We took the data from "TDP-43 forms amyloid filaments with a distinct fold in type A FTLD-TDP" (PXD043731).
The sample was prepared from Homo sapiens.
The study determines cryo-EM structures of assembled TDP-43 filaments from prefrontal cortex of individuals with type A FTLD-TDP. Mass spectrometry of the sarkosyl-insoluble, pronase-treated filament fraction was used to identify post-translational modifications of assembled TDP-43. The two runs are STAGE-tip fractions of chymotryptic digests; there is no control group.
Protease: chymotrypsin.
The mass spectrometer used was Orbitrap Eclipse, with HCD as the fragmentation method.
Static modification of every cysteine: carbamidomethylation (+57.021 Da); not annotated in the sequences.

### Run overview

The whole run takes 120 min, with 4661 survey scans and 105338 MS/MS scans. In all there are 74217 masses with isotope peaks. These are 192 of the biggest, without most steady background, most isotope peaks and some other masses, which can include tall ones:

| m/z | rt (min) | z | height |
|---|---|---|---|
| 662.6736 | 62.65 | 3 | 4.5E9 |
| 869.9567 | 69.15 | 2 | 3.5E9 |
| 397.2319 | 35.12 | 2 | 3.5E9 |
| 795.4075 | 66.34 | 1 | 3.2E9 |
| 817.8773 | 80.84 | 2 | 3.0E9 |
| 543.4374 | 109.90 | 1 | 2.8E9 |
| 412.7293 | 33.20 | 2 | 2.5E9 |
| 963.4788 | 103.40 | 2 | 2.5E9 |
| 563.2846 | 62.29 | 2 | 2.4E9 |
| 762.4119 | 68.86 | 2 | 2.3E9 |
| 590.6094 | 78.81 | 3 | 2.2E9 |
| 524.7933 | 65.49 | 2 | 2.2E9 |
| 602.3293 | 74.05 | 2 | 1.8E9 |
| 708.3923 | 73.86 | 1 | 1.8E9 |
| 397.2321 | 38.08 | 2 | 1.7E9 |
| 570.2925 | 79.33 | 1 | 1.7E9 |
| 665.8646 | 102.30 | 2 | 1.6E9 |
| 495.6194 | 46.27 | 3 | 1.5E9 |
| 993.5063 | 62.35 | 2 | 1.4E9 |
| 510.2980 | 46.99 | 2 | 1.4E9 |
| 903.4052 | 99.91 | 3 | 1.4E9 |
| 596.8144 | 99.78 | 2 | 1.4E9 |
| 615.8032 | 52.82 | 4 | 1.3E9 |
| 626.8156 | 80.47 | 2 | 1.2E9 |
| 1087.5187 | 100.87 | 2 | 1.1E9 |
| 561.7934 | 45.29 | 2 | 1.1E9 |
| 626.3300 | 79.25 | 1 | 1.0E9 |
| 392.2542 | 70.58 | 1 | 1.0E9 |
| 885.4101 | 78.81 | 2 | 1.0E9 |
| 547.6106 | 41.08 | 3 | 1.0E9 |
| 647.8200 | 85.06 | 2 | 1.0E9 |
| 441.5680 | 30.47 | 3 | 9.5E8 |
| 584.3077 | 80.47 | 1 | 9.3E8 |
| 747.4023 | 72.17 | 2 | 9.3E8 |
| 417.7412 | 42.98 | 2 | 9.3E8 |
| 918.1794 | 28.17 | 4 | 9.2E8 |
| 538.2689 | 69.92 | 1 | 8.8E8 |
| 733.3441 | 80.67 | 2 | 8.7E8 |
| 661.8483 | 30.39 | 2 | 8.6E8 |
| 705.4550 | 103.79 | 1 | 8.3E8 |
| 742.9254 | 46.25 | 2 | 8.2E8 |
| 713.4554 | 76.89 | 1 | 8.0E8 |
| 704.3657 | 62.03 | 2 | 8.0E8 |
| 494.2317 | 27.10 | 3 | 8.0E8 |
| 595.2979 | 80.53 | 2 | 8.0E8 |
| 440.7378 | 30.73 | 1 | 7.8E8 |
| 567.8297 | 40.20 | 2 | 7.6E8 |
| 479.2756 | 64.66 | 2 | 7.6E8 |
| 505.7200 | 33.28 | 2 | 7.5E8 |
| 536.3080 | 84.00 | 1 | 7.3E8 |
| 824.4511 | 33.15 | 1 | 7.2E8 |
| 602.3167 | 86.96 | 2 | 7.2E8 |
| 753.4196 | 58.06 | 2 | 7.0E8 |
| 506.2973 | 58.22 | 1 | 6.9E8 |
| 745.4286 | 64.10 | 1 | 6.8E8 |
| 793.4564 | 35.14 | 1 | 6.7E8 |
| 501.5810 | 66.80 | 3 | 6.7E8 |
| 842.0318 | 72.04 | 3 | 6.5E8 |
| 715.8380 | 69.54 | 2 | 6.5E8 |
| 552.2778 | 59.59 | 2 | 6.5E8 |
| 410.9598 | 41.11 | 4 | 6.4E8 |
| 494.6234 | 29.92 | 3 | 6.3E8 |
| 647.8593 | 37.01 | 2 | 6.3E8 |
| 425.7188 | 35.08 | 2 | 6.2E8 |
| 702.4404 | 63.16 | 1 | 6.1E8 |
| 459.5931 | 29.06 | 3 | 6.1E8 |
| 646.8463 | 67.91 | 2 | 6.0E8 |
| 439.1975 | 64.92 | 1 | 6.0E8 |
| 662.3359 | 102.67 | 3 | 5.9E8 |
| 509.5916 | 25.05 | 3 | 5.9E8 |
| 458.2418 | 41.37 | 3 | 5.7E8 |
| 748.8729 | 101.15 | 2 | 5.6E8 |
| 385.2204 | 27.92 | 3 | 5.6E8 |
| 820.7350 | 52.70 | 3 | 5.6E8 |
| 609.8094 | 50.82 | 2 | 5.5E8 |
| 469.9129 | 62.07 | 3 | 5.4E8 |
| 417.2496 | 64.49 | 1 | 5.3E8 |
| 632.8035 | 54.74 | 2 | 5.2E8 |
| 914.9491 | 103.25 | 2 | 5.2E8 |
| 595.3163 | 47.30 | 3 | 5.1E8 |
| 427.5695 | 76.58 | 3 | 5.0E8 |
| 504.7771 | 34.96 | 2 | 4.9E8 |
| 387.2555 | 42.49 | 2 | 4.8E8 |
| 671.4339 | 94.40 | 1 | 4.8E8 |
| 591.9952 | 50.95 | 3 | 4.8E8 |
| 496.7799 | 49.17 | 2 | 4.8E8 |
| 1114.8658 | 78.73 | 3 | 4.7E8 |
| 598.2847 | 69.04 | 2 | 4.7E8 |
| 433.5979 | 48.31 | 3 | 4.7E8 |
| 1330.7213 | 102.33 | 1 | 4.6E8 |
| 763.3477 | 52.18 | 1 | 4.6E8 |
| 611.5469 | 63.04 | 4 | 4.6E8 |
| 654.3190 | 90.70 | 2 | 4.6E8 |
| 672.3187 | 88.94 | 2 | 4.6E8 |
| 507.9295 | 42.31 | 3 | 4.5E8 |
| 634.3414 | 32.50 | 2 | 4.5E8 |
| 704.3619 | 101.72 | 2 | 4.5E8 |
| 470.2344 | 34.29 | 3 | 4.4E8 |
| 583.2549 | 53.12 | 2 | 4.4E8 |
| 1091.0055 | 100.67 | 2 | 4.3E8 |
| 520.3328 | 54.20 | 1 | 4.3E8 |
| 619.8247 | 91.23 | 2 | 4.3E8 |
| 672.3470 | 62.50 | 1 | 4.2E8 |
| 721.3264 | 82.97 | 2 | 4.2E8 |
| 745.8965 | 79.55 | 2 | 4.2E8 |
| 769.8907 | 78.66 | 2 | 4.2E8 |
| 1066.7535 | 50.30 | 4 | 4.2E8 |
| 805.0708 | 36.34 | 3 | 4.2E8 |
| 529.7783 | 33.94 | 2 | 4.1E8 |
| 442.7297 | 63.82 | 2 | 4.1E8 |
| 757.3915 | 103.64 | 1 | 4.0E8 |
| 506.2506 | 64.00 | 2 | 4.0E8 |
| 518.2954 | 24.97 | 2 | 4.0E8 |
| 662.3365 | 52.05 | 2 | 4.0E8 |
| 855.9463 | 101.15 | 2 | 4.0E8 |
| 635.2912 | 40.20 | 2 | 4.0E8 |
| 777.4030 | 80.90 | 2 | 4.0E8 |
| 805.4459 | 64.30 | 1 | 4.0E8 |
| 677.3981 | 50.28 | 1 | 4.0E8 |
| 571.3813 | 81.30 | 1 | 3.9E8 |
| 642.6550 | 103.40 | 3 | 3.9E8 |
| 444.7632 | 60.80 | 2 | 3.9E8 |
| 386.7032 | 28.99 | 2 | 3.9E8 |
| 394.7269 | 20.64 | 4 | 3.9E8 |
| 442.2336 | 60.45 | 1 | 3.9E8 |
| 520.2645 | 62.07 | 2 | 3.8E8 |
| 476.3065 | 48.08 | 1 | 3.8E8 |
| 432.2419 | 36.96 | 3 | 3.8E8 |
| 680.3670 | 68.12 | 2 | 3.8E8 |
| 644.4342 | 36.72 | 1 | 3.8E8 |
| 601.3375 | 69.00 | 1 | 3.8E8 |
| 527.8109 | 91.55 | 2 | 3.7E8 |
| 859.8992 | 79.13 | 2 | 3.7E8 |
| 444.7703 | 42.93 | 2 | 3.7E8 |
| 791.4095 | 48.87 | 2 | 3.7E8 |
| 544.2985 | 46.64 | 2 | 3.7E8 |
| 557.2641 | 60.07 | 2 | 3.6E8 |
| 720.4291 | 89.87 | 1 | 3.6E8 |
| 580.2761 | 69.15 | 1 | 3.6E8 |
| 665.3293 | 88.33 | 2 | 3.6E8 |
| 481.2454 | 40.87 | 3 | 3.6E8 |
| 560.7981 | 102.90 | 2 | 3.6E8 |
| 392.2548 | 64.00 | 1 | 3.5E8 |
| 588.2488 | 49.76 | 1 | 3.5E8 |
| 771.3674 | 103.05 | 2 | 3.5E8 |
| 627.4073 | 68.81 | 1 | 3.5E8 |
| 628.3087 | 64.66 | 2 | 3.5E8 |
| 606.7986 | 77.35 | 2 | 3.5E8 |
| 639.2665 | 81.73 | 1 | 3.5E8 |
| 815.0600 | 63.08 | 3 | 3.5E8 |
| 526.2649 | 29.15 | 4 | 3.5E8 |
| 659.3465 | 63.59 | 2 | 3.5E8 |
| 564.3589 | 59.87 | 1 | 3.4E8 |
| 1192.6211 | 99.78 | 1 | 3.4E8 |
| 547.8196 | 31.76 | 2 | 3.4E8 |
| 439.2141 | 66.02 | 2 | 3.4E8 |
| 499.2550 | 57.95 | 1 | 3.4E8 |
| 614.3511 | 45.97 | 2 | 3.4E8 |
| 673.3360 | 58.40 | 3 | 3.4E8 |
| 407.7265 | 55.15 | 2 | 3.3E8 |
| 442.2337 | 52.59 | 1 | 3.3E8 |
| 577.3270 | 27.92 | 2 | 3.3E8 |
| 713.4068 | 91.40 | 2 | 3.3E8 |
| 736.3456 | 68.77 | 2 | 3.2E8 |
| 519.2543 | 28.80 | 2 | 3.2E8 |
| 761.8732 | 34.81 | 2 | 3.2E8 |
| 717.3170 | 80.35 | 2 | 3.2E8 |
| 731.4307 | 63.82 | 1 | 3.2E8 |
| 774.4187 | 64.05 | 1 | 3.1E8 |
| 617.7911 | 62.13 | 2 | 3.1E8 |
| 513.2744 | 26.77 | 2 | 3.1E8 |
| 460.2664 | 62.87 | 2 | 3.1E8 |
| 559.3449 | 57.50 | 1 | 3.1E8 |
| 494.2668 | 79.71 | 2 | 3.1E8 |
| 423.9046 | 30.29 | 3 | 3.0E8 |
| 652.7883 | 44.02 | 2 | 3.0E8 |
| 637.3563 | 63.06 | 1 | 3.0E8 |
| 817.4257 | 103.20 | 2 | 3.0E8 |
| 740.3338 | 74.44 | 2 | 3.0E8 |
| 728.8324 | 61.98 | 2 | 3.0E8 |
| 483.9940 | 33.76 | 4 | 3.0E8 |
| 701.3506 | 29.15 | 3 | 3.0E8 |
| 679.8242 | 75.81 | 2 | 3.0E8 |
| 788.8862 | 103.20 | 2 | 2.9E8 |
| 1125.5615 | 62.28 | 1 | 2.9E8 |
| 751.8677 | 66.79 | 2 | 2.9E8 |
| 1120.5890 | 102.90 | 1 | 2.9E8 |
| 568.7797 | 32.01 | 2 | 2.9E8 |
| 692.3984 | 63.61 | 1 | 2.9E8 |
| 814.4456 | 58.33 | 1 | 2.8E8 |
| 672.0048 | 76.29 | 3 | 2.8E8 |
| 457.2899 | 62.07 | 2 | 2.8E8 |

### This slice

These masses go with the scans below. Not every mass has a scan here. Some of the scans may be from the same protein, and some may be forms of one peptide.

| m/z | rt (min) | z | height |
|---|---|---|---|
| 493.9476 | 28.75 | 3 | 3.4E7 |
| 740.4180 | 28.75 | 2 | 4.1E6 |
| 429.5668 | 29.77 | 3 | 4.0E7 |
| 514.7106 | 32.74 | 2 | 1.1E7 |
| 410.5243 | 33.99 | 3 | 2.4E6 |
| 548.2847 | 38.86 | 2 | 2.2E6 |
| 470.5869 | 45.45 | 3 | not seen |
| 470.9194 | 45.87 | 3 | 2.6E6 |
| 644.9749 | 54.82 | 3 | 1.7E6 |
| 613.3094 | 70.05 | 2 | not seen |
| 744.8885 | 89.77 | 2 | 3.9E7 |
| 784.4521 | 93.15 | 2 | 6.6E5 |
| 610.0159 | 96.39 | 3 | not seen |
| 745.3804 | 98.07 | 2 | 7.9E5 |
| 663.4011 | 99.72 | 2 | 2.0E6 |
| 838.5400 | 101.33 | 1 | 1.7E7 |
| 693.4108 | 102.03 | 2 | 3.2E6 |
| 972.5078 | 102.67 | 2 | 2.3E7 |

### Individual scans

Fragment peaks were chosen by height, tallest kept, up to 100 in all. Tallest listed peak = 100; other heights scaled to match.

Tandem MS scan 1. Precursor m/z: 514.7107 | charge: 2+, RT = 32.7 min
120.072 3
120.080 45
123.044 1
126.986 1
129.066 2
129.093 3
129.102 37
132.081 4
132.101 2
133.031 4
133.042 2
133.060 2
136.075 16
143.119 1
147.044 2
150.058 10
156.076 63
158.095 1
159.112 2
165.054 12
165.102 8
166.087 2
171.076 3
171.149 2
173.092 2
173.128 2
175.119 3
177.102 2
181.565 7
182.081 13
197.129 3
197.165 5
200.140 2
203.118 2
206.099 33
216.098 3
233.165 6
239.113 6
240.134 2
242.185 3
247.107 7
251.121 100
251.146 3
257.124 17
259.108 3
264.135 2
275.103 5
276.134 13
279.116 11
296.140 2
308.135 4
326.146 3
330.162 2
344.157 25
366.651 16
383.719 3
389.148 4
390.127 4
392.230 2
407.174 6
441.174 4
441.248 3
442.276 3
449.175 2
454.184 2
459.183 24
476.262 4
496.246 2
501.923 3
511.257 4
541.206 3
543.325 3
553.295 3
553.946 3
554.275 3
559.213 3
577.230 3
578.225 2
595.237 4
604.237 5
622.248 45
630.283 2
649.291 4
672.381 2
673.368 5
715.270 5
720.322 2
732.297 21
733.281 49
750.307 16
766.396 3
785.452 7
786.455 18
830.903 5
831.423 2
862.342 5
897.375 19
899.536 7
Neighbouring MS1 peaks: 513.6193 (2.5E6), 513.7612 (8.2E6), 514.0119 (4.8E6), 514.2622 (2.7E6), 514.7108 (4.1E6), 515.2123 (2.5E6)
ID: MFQYDSTH (very strong)
Protein: Glyceraldehyde-3-phosphate dehydrogenase (GAPDH, P04406)
Annotated peaks: y1 (156.076), y2 (257.124), y3 (344.157), y4 (459.183), y5 (622.248), y6 (750.307), y7 (897.375), b2 (279.116), b3 (407.174), y2-H2O (239.113), y3-H2O (326.146), y4-H2O (441.174), y5-H2O (604.237), y6-H2O (732.297), y6-NH3 (733.281), y6-H2O 2+ (366.651), a2 (251.121), FQ internal (276.134), immonium F (120.080), immonium Y (136.075)

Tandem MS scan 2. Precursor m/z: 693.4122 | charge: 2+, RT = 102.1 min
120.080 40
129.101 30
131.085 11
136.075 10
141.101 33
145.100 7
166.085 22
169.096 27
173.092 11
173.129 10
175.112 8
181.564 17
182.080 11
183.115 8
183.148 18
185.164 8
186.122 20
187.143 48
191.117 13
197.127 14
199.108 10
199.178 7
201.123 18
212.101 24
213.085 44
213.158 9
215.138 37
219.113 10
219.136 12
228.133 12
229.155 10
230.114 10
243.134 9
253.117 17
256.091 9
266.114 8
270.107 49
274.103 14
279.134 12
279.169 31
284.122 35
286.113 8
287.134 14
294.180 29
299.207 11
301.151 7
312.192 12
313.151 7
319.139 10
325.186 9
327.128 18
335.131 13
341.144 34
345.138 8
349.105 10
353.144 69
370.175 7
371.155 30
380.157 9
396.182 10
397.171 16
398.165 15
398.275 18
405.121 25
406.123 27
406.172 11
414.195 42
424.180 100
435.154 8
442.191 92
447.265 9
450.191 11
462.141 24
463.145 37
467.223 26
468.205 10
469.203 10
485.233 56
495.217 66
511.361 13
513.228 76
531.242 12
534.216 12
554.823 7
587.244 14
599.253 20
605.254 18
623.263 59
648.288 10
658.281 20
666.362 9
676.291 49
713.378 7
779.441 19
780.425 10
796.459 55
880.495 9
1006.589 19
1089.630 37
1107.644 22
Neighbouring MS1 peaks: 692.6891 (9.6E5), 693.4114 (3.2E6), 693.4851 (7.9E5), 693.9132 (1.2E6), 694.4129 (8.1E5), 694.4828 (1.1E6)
ID: GKLVINGNPITIF (very strong)
Protein: Glyceraldehyde-3-phosphate dehydrogenase (GAPDH, P04406)
Annotated peaks: y1 (166.085), y2 (279.169), b2 (186.122), b3 (299.207), b4 (398.275), b5 (511.361), b8 (796.459), b9 2+ (447.265), b10 (1006.589), b11 (1107.644), b2-NH3 (169.096), b8-NH3 (779.441), b11-H2O (1089.630), immonium F (120.080)

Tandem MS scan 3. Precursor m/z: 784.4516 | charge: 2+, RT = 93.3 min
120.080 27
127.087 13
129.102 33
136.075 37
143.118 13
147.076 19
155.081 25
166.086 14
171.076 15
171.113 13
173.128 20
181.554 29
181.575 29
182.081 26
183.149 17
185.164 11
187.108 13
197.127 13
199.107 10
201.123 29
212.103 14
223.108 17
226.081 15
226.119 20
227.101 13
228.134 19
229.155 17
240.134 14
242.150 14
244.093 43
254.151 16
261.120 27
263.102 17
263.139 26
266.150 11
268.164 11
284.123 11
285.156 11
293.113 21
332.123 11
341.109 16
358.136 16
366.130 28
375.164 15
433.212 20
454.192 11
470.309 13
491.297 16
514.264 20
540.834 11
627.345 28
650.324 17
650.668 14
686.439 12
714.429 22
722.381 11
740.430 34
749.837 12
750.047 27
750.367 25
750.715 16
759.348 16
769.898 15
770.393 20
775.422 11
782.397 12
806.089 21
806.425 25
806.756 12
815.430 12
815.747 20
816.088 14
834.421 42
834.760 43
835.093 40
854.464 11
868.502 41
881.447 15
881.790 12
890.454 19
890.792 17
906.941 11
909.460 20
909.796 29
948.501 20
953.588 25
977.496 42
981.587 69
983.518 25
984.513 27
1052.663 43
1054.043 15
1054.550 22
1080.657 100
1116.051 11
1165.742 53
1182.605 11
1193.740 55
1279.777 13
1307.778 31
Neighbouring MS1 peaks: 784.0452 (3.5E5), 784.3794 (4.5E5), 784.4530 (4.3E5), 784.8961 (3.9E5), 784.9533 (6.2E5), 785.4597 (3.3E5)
ID: TVIRPFPGLVINNQ (very strong)
Protein: General transcription factor II-I (GTF2I, P78347)
Annotated peaks: y1 (147.076), y2 (261.120), y3 (375.164), y8 (854.464), b2 (201.123), b4 (470.309), b6 (714.429), b8 (868.502), b9 (981.587), b9 2+ (491.297), b10 (1080.657), b10 2+ (540.834), b11 (1193.740), b12 (1307.778), y2-NH3 (244.093), y3-NH3 (358.136), y9-NH3 (984.513), a2 (173.128), a6 (686.439), a9 (953.588), a10 (1052.663), a11 (1165.742), PGL internal (268.164), immonium F (120.080)

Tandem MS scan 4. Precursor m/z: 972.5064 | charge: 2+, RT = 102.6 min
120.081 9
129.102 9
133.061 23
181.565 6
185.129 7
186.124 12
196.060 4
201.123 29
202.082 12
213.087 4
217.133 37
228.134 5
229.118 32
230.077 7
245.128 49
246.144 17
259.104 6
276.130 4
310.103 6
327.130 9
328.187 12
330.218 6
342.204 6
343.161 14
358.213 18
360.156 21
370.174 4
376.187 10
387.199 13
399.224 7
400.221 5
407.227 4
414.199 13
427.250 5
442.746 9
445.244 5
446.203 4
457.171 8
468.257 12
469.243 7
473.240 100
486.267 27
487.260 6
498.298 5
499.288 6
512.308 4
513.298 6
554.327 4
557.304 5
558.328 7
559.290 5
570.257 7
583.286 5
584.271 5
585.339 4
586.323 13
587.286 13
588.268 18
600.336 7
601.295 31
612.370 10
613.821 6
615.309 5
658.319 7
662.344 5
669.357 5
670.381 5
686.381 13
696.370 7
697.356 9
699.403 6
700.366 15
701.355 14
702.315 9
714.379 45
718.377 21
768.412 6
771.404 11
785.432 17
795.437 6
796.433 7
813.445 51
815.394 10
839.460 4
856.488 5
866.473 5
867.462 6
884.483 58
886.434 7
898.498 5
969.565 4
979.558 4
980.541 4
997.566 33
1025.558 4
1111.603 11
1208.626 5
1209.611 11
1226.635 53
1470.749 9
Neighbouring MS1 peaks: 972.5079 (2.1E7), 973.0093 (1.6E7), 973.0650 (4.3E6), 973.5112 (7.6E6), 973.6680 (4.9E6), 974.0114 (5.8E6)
ID: NSGKVDIVAINDPFIDLN (very strong)
Protein: Glyceraldehyde-3-phosphate dehydrogenase (GAPDH, P04406)
Annotated peaks: y1 (133.061), y2 (246.144), y6 (718.377), b2 (202.082), b3 (259.104), b4 (387.199), b5 (486.267), b6 (601.295), b7 (714.379), b8 (813.445), b9 (884.483), b9 2+ (442.746), b10 (997.566), b10 2+ (499.288), b11 (1111.603), b12 (1226.635), b12 2+ (613.821), b13 2+ (662.344), b14 (1470.749), y2-H2O (228.134), y2-NH3 (229.118), y3-H2O (343.161), y6-H2O (700.366), y6-NH3 (701.355), y7-H2O (815.394), b4-NH3 (370.174), b5-H2O (468.257), b5-NH3 (469.243), b6-H2O (583.286), b6-NH3 (584.271), b7-H2O (696.370), b7-NH3 (697.356), b8-H2O (795.437), b9-H2O (866.473), b9-NH3 (867.462), b10-H2O (979.558), b10-NH3 (980.541), b12-H2O (1208.626), b12-NH3 (1209.611), a7 (686.381), a9 (856.488), AI internal (185.129), GK internal (186.124), DP internal (213.087), PF-CO internal (217.133), ND internal (230.077), PF internal (245.128), NDP internal (327.130), VDI internal (328.187), IDL internal (342.204), PFI internal (358.213), DPF internal (360.156), FID internal (376.187), DIVA internal (399.224), GKVD internal (400.221), AIND internal (414.199), DPFI internal (473.240), PFIDL internal (586.323), immonium F (120.081)

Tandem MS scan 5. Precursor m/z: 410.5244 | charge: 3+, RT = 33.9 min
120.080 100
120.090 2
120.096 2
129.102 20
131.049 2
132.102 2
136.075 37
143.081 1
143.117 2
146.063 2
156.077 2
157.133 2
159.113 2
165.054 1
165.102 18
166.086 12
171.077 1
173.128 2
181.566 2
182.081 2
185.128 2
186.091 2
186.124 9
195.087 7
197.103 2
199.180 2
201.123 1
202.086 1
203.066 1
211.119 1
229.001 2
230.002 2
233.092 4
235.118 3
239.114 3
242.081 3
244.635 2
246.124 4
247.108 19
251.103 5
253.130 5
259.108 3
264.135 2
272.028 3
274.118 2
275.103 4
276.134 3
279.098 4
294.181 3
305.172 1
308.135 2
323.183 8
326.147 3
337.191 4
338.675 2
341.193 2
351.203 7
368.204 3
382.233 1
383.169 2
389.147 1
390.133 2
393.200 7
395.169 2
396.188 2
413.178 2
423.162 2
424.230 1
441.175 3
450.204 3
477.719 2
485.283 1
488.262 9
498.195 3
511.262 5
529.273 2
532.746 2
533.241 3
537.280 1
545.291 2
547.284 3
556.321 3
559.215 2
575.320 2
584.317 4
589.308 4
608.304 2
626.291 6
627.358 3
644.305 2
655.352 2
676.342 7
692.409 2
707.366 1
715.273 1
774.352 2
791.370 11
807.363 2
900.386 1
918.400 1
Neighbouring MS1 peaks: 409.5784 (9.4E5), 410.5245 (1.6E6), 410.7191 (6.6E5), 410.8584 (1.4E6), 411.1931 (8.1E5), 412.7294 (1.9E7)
ID: FQYDSTHGKF (very strong)
Protein: Glyceraldehyde-3-phosphate dehydrogenase (GAPDH, P04406)
Annotated peaks: y1 (166.086), y2 (294.181), y3 (351.203), y4 (488.262), y4 2+ (244.635), y5 (589.308), y6 (676.342), y6 2+ (338.675), y7 (791.370), y7 2+ (396.188), y8 2+ (477.719), b2 (276.134), b9 2+ (532.746), y9-NH3 2+ (533.241), b2-NH3 (259.108), GK internal (186.124), HG internal (195.087), DS internal (203.066), TH-CO internal (211.119), TH internal (239.114), YD-CO internal (251.103), YD internal (279.098), STH-H2O internal (308.135), HGK internal (323.183), STH internal (326.147), STHG internal (383.169), THGK internal (424.230), DSTH internal (441.175), immonium F (120.080), immonium Y (136.075)

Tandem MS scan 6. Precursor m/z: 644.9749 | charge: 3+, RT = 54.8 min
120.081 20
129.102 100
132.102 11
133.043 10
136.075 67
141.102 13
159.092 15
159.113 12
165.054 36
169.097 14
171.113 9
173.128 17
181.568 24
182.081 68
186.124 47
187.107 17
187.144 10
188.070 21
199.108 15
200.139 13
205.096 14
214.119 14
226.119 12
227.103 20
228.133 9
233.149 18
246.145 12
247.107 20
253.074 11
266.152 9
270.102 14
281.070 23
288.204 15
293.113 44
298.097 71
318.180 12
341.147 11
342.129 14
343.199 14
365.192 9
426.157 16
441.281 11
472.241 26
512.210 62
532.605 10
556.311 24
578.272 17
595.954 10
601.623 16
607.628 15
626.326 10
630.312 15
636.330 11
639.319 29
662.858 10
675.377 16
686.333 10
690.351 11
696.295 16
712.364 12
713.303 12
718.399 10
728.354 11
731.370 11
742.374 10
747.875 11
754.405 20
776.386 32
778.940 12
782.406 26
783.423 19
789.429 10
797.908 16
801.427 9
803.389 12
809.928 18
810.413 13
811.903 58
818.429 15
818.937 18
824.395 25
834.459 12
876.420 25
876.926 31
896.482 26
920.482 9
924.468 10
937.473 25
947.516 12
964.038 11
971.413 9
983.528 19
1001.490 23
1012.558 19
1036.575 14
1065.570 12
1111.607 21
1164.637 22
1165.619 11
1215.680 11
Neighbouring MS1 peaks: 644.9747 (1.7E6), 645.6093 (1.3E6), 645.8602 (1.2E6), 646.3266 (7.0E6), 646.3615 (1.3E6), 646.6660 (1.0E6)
ID: (-17.03)-QERDPSKIKWGDAGAEY (very strong)
Protein: Glyceraldehyde-3-phosphate dehydrogenase (GAPDH, P04406)
Annotated peaks: y1 (182.081), b4 (512.210), b6 (696.295), b7 (824.395), b8 (937.473), b9 (1065.570), b10 2+ (626.326), b12 2+ (712.364), b13 2+ (747.875), b14 2+ (776.386), b15 2+ (811.903), b16 2+ (876.420), y2-H2O (293.113), b15-NH3 2+ (803.389), immonium Y (136.075), immonium W (159.092), b16 2+ isotope (876.926)

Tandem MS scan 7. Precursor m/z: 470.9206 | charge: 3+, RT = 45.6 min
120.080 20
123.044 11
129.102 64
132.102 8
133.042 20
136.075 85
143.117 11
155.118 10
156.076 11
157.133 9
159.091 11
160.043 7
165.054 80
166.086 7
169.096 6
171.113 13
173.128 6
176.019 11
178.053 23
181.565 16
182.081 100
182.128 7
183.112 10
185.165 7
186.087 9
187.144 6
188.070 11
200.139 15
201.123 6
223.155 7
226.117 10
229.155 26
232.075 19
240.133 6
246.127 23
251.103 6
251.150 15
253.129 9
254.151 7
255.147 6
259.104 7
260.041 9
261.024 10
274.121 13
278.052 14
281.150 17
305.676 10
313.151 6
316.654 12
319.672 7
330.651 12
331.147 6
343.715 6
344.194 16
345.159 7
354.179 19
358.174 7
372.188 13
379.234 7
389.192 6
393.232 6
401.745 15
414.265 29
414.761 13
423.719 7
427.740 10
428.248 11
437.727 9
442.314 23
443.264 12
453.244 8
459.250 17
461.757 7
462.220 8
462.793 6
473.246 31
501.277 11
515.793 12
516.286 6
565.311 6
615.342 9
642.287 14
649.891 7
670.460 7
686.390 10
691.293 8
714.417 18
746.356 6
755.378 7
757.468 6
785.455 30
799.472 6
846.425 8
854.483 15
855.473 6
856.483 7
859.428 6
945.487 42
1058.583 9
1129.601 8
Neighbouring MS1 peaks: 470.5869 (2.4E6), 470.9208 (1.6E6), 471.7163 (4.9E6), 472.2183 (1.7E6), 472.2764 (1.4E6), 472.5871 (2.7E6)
ID: AKSKAEVACIAVY selected as M+1 (very strong)
Protein: General transcription factor II-I (GTF2I, P78347) (or a close relative)
Annotated peaks: y1 (182.081), y2 (281.150), b2 (200.139), b6 (615.342), b7 (714.417), b8 (785.455), b8 2+ (393.232), b9 (945.487), b9 2+ (473.246), b10 (1058.583), b11 (1129.601), b11 2+ (565.311), b2-H2O (182.128), b2-NH3 (183.112), VAC internal (331.147), ACI internal (345.159), immonium C(cam) (133.042), immonium Y (136.075)

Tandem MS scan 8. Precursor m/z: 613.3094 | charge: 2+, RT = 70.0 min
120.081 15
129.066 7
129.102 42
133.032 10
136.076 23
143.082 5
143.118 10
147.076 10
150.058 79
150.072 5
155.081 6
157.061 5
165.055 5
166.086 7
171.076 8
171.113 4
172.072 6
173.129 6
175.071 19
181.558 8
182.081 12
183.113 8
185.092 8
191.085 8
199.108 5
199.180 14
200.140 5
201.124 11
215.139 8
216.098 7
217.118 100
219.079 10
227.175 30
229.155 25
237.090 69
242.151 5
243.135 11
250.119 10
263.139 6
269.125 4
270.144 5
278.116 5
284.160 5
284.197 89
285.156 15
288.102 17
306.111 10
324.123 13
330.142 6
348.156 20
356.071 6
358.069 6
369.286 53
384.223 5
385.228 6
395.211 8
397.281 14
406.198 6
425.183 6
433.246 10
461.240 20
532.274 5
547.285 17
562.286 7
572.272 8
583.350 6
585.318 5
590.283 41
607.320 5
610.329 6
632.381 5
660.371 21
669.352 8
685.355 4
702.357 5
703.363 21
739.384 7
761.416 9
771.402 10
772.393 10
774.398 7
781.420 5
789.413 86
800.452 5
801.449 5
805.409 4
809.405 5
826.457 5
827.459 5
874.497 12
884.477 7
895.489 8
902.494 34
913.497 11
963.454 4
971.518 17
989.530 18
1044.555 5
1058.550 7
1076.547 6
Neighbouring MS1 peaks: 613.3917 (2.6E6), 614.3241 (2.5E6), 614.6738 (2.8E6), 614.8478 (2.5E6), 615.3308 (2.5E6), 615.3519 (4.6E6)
ID: KAPSYLEISSM (very strong)
Protein: General transcription factor II-I (GTF2I, P78347)
Annotated peaks: y1 (150.058), y2 (237.090), y3 (324.123), b2 (200.140), b4 (384.223), b5 (547.285), b6 (660.371), b7 (789.413), b7 2+ (395.211), b8 (902.494), b9 (989.530), b10 (1076.547), y2-H2O (219.079), y3-H2O (306.111), b2-NH3 (183.113), b7-H2O (771.402), b7-NH3 (772.393), b8-H2O (884.477), b9-H2O (971.518), b10-H2O (1058.550), a6 (632.381), a7 (761.416), a8 (874.497), PSY-H2O internal (330.142), PSY internal (348.156), YLE internal (406.198), PSYL internal (461.240), PSYLE internal (590.283), PSYLEI internal (703.363), immonium Y (136.076)

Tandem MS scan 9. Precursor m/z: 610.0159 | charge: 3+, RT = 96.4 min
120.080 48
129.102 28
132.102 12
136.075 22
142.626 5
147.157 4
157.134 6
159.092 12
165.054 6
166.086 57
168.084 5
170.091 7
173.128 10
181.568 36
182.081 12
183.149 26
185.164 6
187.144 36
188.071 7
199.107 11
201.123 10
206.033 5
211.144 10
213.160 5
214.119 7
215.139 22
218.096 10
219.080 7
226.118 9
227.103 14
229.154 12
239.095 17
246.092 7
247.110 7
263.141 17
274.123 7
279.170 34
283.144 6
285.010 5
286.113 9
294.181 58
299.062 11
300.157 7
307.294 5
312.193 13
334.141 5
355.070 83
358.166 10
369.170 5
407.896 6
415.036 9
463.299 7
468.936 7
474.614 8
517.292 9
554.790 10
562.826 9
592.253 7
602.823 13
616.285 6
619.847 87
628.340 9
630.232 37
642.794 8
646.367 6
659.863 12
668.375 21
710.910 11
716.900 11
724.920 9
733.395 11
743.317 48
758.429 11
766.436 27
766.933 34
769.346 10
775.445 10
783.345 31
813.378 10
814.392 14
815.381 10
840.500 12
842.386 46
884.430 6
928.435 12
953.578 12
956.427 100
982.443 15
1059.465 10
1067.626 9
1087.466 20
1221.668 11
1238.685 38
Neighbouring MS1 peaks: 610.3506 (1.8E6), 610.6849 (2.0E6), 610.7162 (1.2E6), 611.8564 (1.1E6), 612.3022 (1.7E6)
Compared with scan 2, the neutral mass is about 442.22 Da heavier. Shared peaks include that scan's y1 and y2. Moved by the same mass, divided by the ion's charge: that scan's b2 to 628.340 (b6 here), b4 to 840.500 (b8 here), b5 to 953.578 (b9 here), b8 to 1238.685 (b12 here), b9 2+ to 668.375 (b13 2+ here).
ID: KAENGKLVINGNPITIF (very strong)
Protein: Glyceraldehyde-3-phosphate dehydrogenase (GAPDH, P04406)
Annotated peaks: y1 (166.086), y2 (279.170), b6 (628.340), b8 (840.500), b9 (953.578), b10 (1067.626), b11 2+ (562.826), b12 (1238.685), b12 2+ (619.847), b13 2+ (668.375), b14 2+ (724.920), b15 2+ (775.445), b12-NH3 (1221.668), b13-NH3 2+ (659.863), b15-H2O 2+ (766.436), b15-NH3 2+ (766.933), NGN internal (286.113), PIT-H2O internal (294.181), PIT internal (312.193), immonium F (120.080)

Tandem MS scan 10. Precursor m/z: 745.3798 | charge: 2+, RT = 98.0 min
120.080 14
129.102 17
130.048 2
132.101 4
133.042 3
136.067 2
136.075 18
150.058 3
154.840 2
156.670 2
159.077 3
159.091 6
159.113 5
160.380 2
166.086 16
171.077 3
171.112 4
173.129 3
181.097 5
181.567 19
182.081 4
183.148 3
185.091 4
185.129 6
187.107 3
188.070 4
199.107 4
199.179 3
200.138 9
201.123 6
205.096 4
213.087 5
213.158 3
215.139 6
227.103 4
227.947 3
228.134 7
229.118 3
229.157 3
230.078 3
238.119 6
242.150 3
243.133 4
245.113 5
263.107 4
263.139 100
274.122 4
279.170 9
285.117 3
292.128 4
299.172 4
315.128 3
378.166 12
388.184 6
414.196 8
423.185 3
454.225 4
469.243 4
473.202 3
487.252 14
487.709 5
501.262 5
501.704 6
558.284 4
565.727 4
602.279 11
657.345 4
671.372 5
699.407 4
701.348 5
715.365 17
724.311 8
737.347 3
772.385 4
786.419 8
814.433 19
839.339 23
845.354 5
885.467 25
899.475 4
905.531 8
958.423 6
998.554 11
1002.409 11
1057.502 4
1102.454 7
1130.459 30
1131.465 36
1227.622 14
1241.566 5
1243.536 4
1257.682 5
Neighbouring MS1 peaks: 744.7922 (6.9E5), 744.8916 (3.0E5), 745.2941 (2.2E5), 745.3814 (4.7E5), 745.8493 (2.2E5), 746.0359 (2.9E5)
ID: N(+0.98)SGKVDIVAINDPF (very strong)
Protein: Glyceraldehyde-3-phosphate dehydrogenase (GAPDH, P04406)
Annotated peaks: y1 (166.086), y2 (263.139), y3 (378.166), b4 (388.184), b5 (487.252), b6 (602.279), b7 (715.365), b8 (814.433), b9 (885.467), b10 (998.554), b12 (1227.622), b5-H2O (469.243), AIN internal (299.172), AIND internal (414.196), immonium F (120.080)

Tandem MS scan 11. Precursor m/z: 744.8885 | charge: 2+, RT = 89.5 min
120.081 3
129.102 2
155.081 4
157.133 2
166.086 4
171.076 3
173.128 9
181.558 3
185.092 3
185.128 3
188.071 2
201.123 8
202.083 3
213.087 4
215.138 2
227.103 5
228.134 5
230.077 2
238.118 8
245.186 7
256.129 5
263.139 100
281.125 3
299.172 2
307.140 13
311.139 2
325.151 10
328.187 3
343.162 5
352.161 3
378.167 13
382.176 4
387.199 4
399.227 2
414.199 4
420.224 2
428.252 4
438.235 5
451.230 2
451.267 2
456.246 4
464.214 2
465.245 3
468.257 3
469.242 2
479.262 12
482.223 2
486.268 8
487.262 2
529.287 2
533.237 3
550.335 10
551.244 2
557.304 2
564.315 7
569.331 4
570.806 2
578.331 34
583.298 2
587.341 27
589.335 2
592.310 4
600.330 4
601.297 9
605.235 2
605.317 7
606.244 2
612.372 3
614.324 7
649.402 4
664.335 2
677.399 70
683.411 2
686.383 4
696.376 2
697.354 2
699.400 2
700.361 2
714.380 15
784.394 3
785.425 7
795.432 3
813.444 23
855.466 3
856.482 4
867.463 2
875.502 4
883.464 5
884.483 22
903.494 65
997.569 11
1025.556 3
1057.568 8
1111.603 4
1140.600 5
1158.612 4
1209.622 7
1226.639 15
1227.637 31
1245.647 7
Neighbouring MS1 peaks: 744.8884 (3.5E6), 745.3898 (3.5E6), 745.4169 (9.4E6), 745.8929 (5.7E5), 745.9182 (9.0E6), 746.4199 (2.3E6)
Against scan 10, this peptide measures about 0.98 Da lighter. Recurring here: scan 10's y1, y2 and y3. Shifted by that mass: that scan's b4 to 387.199, b5 to 486.268, b6 to 601.297, b7 to 714.380, b8 to 813.444.
ID: NSGKVDIVAINDPF (very strong)
Protein: Glyceraldehyde-3-phosphate dehydrogenase (GAPDH, P04406)
Annotated peaks: y1 (166.086), y2 (263.139), y3 (378.167), b2 (202.083), b4 (387.199), b5 (486.268), b6 (601.297), b7 (714.380), b8 (813.444), b9 (884.483), b10 (997.569), b11 (1111.603), b12 (1226.639), b5-H2O (468.257), b5-NH3 (469.242), b7-H2O (696.376), b7-NH3 (697.354), b8-H2O (795.432), b9-NH3 (867.463), b12-NH3 (1209.622), b12-NH3 2+ (605.317), a7 (686.383), AIN internal (299.172), VDI internal (328.187), IND internal (343.162), DIVA internal (399.227), AIND internal (414.199), immonium F (120.081)

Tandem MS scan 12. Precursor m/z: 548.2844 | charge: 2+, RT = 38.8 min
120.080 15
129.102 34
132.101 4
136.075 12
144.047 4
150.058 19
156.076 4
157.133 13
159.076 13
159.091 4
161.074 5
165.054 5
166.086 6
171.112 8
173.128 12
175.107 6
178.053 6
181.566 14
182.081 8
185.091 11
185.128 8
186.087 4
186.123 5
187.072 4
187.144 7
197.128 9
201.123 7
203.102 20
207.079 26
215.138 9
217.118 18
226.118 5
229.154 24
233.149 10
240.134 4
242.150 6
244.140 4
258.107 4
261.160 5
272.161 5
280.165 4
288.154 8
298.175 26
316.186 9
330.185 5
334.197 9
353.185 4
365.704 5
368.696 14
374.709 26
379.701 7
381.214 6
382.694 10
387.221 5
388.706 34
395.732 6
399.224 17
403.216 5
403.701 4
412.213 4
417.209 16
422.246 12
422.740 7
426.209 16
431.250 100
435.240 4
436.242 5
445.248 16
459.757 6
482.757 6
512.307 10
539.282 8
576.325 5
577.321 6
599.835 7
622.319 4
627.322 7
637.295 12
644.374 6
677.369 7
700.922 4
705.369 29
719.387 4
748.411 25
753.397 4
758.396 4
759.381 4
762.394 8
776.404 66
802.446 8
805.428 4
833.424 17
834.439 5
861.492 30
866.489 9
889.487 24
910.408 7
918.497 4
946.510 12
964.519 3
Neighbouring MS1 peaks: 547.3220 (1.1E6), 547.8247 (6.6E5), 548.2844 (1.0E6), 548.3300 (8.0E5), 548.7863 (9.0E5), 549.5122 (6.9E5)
ID: SRKFGEAIGM (very strong)
Protein: General transcription factor II-I (GTF2I, P78347)
Annotated peaks: y1 (150.058), y2 (207.079), b2 (244.140), b5 (576.325), b6 (705.369), b6 2+ (353.185), b7 (776.404), b7 2+ (388.706), b8 (889.487), b8 2+ (445.248), b9 (946.510), b7-H2O (758.396), b7-NH3 (759.381), b7-H2O 2+ (379.701), b8-H2O 2+ (436.242), a6 (677.369), a7 (748.411), a8 (861.492), parent-H2O 2+ (539.282), AIG internal (242.150), GEA internal (258.107), immonium F (120.080)

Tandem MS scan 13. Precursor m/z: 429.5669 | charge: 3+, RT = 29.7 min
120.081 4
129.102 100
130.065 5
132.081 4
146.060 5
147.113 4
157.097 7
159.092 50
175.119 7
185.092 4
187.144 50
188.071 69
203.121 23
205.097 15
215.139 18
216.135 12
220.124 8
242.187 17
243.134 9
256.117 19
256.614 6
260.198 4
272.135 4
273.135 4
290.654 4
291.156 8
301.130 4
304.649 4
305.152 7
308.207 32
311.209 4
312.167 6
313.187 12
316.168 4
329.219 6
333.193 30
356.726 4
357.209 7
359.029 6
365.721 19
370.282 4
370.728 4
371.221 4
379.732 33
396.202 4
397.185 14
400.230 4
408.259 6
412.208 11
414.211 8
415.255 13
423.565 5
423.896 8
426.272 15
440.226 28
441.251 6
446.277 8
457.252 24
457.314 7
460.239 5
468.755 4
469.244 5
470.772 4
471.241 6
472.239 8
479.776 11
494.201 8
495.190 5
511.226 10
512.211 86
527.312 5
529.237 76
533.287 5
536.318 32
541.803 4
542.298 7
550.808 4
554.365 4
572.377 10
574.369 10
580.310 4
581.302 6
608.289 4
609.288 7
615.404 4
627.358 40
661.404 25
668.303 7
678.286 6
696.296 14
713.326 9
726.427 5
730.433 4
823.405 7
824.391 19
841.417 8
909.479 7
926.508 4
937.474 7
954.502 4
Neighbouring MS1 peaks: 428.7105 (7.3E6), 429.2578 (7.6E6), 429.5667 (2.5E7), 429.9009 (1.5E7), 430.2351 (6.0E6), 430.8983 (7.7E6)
ID: QERDPSKIKW (very strong)
Protein: Glyceraldehyde-3-phosphate dehydrogenase (GAPDH, P04406)
Annotated peaks: y1 (205.097), y2 (333.193), y3 (446.277), y4 (574.369), y5 (661.404), y6 2+ (379.732), b3 (414.211), b4 (529.237), b6 (713.326), b7 (841.417), b8 (954.502), b9 2+ (541.803), y2-NH3 (316.168), y6-H2O 2+ (370.728), y6-NH3 2+ (371.221), b3-H2O (396.202), b3-NH3 (397.185), b4-H2O (511.226), b4-NH3 (512.211), b4-H2O 2+ (256.117), b6-NH3 (696.296), b7-H2O (823.405), b7-NH3 (824.391), b7-H2O 2+ (412.208), b8-NH3 (937.474), b8-H2O 2+ (468.755), b8-NH3 2+ (469.244), b9-NH3 2+ (533.287), a8 (926.508), parent-H2O 3+ (423.565), parent-NH3 3+ (423.896), SKI-H2O internal (311.209), PSK internal (313.187), SKI internal (329.219), KIK internal (370.282), PSKI internal (426.272), SKIK internal (457.314), PSKIK internal (554.365), immonium W (159.092)

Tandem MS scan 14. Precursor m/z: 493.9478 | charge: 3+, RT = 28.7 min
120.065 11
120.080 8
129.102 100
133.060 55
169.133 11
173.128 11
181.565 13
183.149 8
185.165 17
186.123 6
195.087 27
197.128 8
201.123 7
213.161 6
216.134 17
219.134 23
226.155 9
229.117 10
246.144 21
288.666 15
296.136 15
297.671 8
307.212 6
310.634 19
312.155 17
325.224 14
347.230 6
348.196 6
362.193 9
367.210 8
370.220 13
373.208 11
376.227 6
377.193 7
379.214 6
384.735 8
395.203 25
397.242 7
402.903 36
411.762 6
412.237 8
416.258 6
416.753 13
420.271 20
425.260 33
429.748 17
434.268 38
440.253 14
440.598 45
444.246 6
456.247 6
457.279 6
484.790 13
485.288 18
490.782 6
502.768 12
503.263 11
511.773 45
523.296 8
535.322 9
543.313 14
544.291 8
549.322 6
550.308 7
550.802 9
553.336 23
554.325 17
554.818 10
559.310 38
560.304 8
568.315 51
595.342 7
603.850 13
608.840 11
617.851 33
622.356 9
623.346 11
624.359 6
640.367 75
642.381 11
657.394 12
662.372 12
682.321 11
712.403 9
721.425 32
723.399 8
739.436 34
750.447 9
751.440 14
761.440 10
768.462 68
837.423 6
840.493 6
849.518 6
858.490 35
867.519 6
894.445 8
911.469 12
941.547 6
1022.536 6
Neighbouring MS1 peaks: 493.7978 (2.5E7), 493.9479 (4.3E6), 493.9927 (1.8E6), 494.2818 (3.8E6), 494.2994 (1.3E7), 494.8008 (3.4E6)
ID: HGTVKAENGKLVIN (very strong)
Protein: Glyceraldehyde-3-phosphate dehydrogenase (GAPDH, P04406)
Annotated peaks: y1 (133.060), y2 (246.144), y10 2+ (543.313), b2 (195.087), b3 (296.136), b4 (395.203), b5 (523.296), b6 2+ (297.671), b7 2+ (362.193), b8 (837.423), b9 (894.445), b10 (1022.536), b10 2+ (511.773), b11 2+ (568.315), b12 2+ (617.851), y2-NH3 (229.117), b4-H2O (377.193), b6-H2O 2+ (288.666), b10-H2O 2+ (502.768), b10-NH3 2+ (503.263), b11-H2O 2+ (559.310), b12-H2O 2+ (608.840), a4 (367.210)

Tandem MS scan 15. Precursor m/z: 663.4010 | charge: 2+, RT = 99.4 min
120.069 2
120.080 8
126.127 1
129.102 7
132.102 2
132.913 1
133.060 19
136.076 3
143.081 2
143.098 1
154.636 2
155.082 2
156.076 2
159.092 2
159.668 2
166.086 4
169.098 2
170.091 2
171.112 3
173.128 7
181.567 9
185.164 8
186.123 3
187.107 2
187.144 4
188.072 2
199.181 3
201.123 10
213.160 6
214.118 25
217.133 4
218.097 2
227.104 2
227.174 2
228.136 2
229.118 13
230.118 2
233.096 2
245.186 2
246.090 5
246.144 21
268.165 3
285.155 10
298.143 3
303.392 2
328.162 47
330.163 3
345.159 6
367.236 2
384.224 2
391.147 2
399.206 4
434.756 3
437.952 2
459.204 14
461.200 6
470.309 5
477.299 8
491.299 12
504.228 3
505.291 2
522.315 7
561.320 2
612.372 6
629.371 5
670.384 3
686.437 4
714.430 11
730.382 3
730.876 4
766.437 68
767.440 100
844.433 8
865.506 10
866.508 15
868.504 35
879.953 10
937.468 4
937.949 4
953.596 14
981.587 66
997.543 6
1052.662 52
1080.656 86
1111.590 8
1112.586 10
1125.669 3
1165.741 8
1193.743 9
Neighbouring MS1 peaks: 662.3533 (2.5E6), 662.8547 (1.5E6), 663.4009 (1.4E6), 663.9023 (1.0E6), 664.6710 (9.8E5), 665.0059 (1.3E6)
Relative to scan 3, the neutral mass is about 242.10 Da lighter. Recurring here: that scan's b2, b4, b6, b8, b9, b9 2+, b10 and b11. Moved by the same mass: scan 3's y3 to 133.060 (y1 here), y8 to 612.372 (y6 here).
ID: TVIRPFPGLVIN (very strong)
Protein: General transcription factor II-I (GTF2I, P78347)
Annotated peaks: y1 (133.060), y2 (246.144), y6 (612.372), y10 (1125.669), b2 (201.123), b4 (470.309), b6 (714.430), b8 (868.504), b8 2+ (434.756), b9 (981.587), b9 2+ (491.299), b10 (1080.656), b11 (1193.743), y2-H2O (228.136), y2-NH3 (229.118), a2 (173.128), a6 (686.437), a9 (953.596), a10 (1052.662), a11 (1165.741), PGL internal (268.165), PGLV internal (367.236), immonium F (120.080)

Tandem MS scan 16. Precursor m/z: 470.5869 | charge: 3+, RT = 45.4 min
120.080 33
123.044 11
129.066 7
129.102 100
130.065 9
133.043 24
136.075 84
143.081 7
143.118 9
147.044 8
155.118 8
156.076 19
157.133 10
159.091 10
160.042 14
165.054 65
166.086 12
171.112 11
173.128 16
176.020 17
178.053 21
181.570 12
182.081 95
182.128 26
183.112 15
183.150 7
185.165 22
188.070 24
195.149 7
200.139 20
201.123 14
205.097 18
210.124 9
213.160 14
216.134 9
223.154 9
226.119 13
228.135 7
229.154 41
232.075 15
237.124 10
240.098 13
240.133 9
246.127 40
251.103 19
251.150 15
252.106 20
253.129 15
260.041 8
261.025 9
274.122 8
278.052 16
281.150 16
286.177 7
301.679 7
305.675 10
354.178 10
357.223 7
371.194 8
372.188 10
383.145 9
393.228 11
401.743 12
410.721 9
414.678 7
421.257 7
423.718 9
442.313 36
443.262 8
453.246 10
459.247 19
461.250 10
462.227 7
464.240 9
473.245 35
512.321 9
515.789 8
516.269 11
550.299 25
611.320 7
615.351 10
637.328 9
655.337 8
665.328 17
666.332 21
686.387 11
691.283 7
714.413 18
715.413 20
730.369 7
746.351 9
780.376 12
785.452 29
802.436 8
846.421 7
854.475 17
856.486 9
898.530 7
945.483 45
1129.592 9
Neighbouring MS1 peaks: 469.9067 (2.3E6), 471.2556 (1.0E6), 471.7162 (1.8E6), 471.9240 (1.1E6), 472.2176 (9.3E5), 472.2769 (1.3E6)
ID: AKSKAEVACIAVY (very strong)
Protein: General transcription factor II-I (GTF2I, P78347) (or a close relative)
Annotated peaks: y1 (182.081), y2 (281.150), b2 (200.139), b6 (615.351), b7 (714.413), b8 (785.452), b8 2+ (393.228), b9 (945.483), b9 2+ (473.245), b11 (1129.592), b2-H2O (182.128), b2-NH3 (183.112), b9-H2O 2+ (464.240), AEVA internal (371.194), immonium C(cam) (133.043), immonium Y (136.075)

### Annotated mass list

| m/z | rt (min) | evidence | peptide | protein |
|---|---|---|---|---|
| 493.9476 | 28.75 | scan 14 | HGTVKAENGKLVIN | GAPDH |
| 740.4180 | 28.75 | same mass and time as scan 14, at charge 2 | HGTVKAENGKLVIN | GAPDH |
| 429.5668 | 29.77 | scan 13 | QERDPSKIKW | GAPDH |
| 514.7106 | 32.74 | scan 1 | MFQYDSTH | GAPDH |
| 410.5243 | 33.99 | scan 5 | FQYDSTHGKF | GAPDH |
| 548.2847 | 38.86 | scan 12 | SRKFGEAIGM | GTF2I |
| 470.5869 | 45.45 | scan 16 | AKSKAEVACIAVY | GTF2I (or a close relative) |
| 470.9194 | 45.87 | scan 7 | AKSKAEVACIAVY selected as M+1 | GTF2I (or a close relative) |
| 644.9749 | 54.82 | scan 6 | (-17.03)-QERDPSKIKWGDAGAEY | GAPDH |
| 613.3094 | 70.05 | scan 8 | KAPSYLEISSM | GTF2I |
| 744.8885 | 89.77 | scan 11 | NSGKVDIVAINDPF | GAPDH |
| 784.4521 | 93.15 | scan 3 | TVIRPFPGLVINNQ | GTF2I |
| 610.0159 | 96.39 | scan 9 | KAENGKLVINGNPITIF | GAPDH |
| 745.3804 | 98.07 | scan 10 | N(+0.98)SGKVDIVAINDPF | GAPDH |
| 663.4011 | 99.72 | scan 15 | TVIRPFPGLVIN | GTF2I |
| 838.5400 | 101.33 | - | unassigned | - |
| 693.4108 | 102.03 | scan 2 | GKLVINGNPITIF | GAPDH |
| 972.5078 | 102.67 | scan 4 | NSGKVDIVAINDPFIDLN | GAPDH |

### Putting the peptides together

- Scans 1, 2, 4, 5, 6, 9, 10, 11, 13 and 14: 9 peptides of Glyceraldehyde-3-phosphate dehydrogenase (GAPDH, P04406). These scans cover residues 24-41 and 46-94 of its 335 residues.
- Scans 3, 7, 8, 12, 15 and 16: 5 peptides of General transcription factor II-I (GTF2I, P78347). These scans cover residues 38-50, 877-886, 916-926 and 939-952 of its 998 residues. 1 of the peptides could also come from a close relative.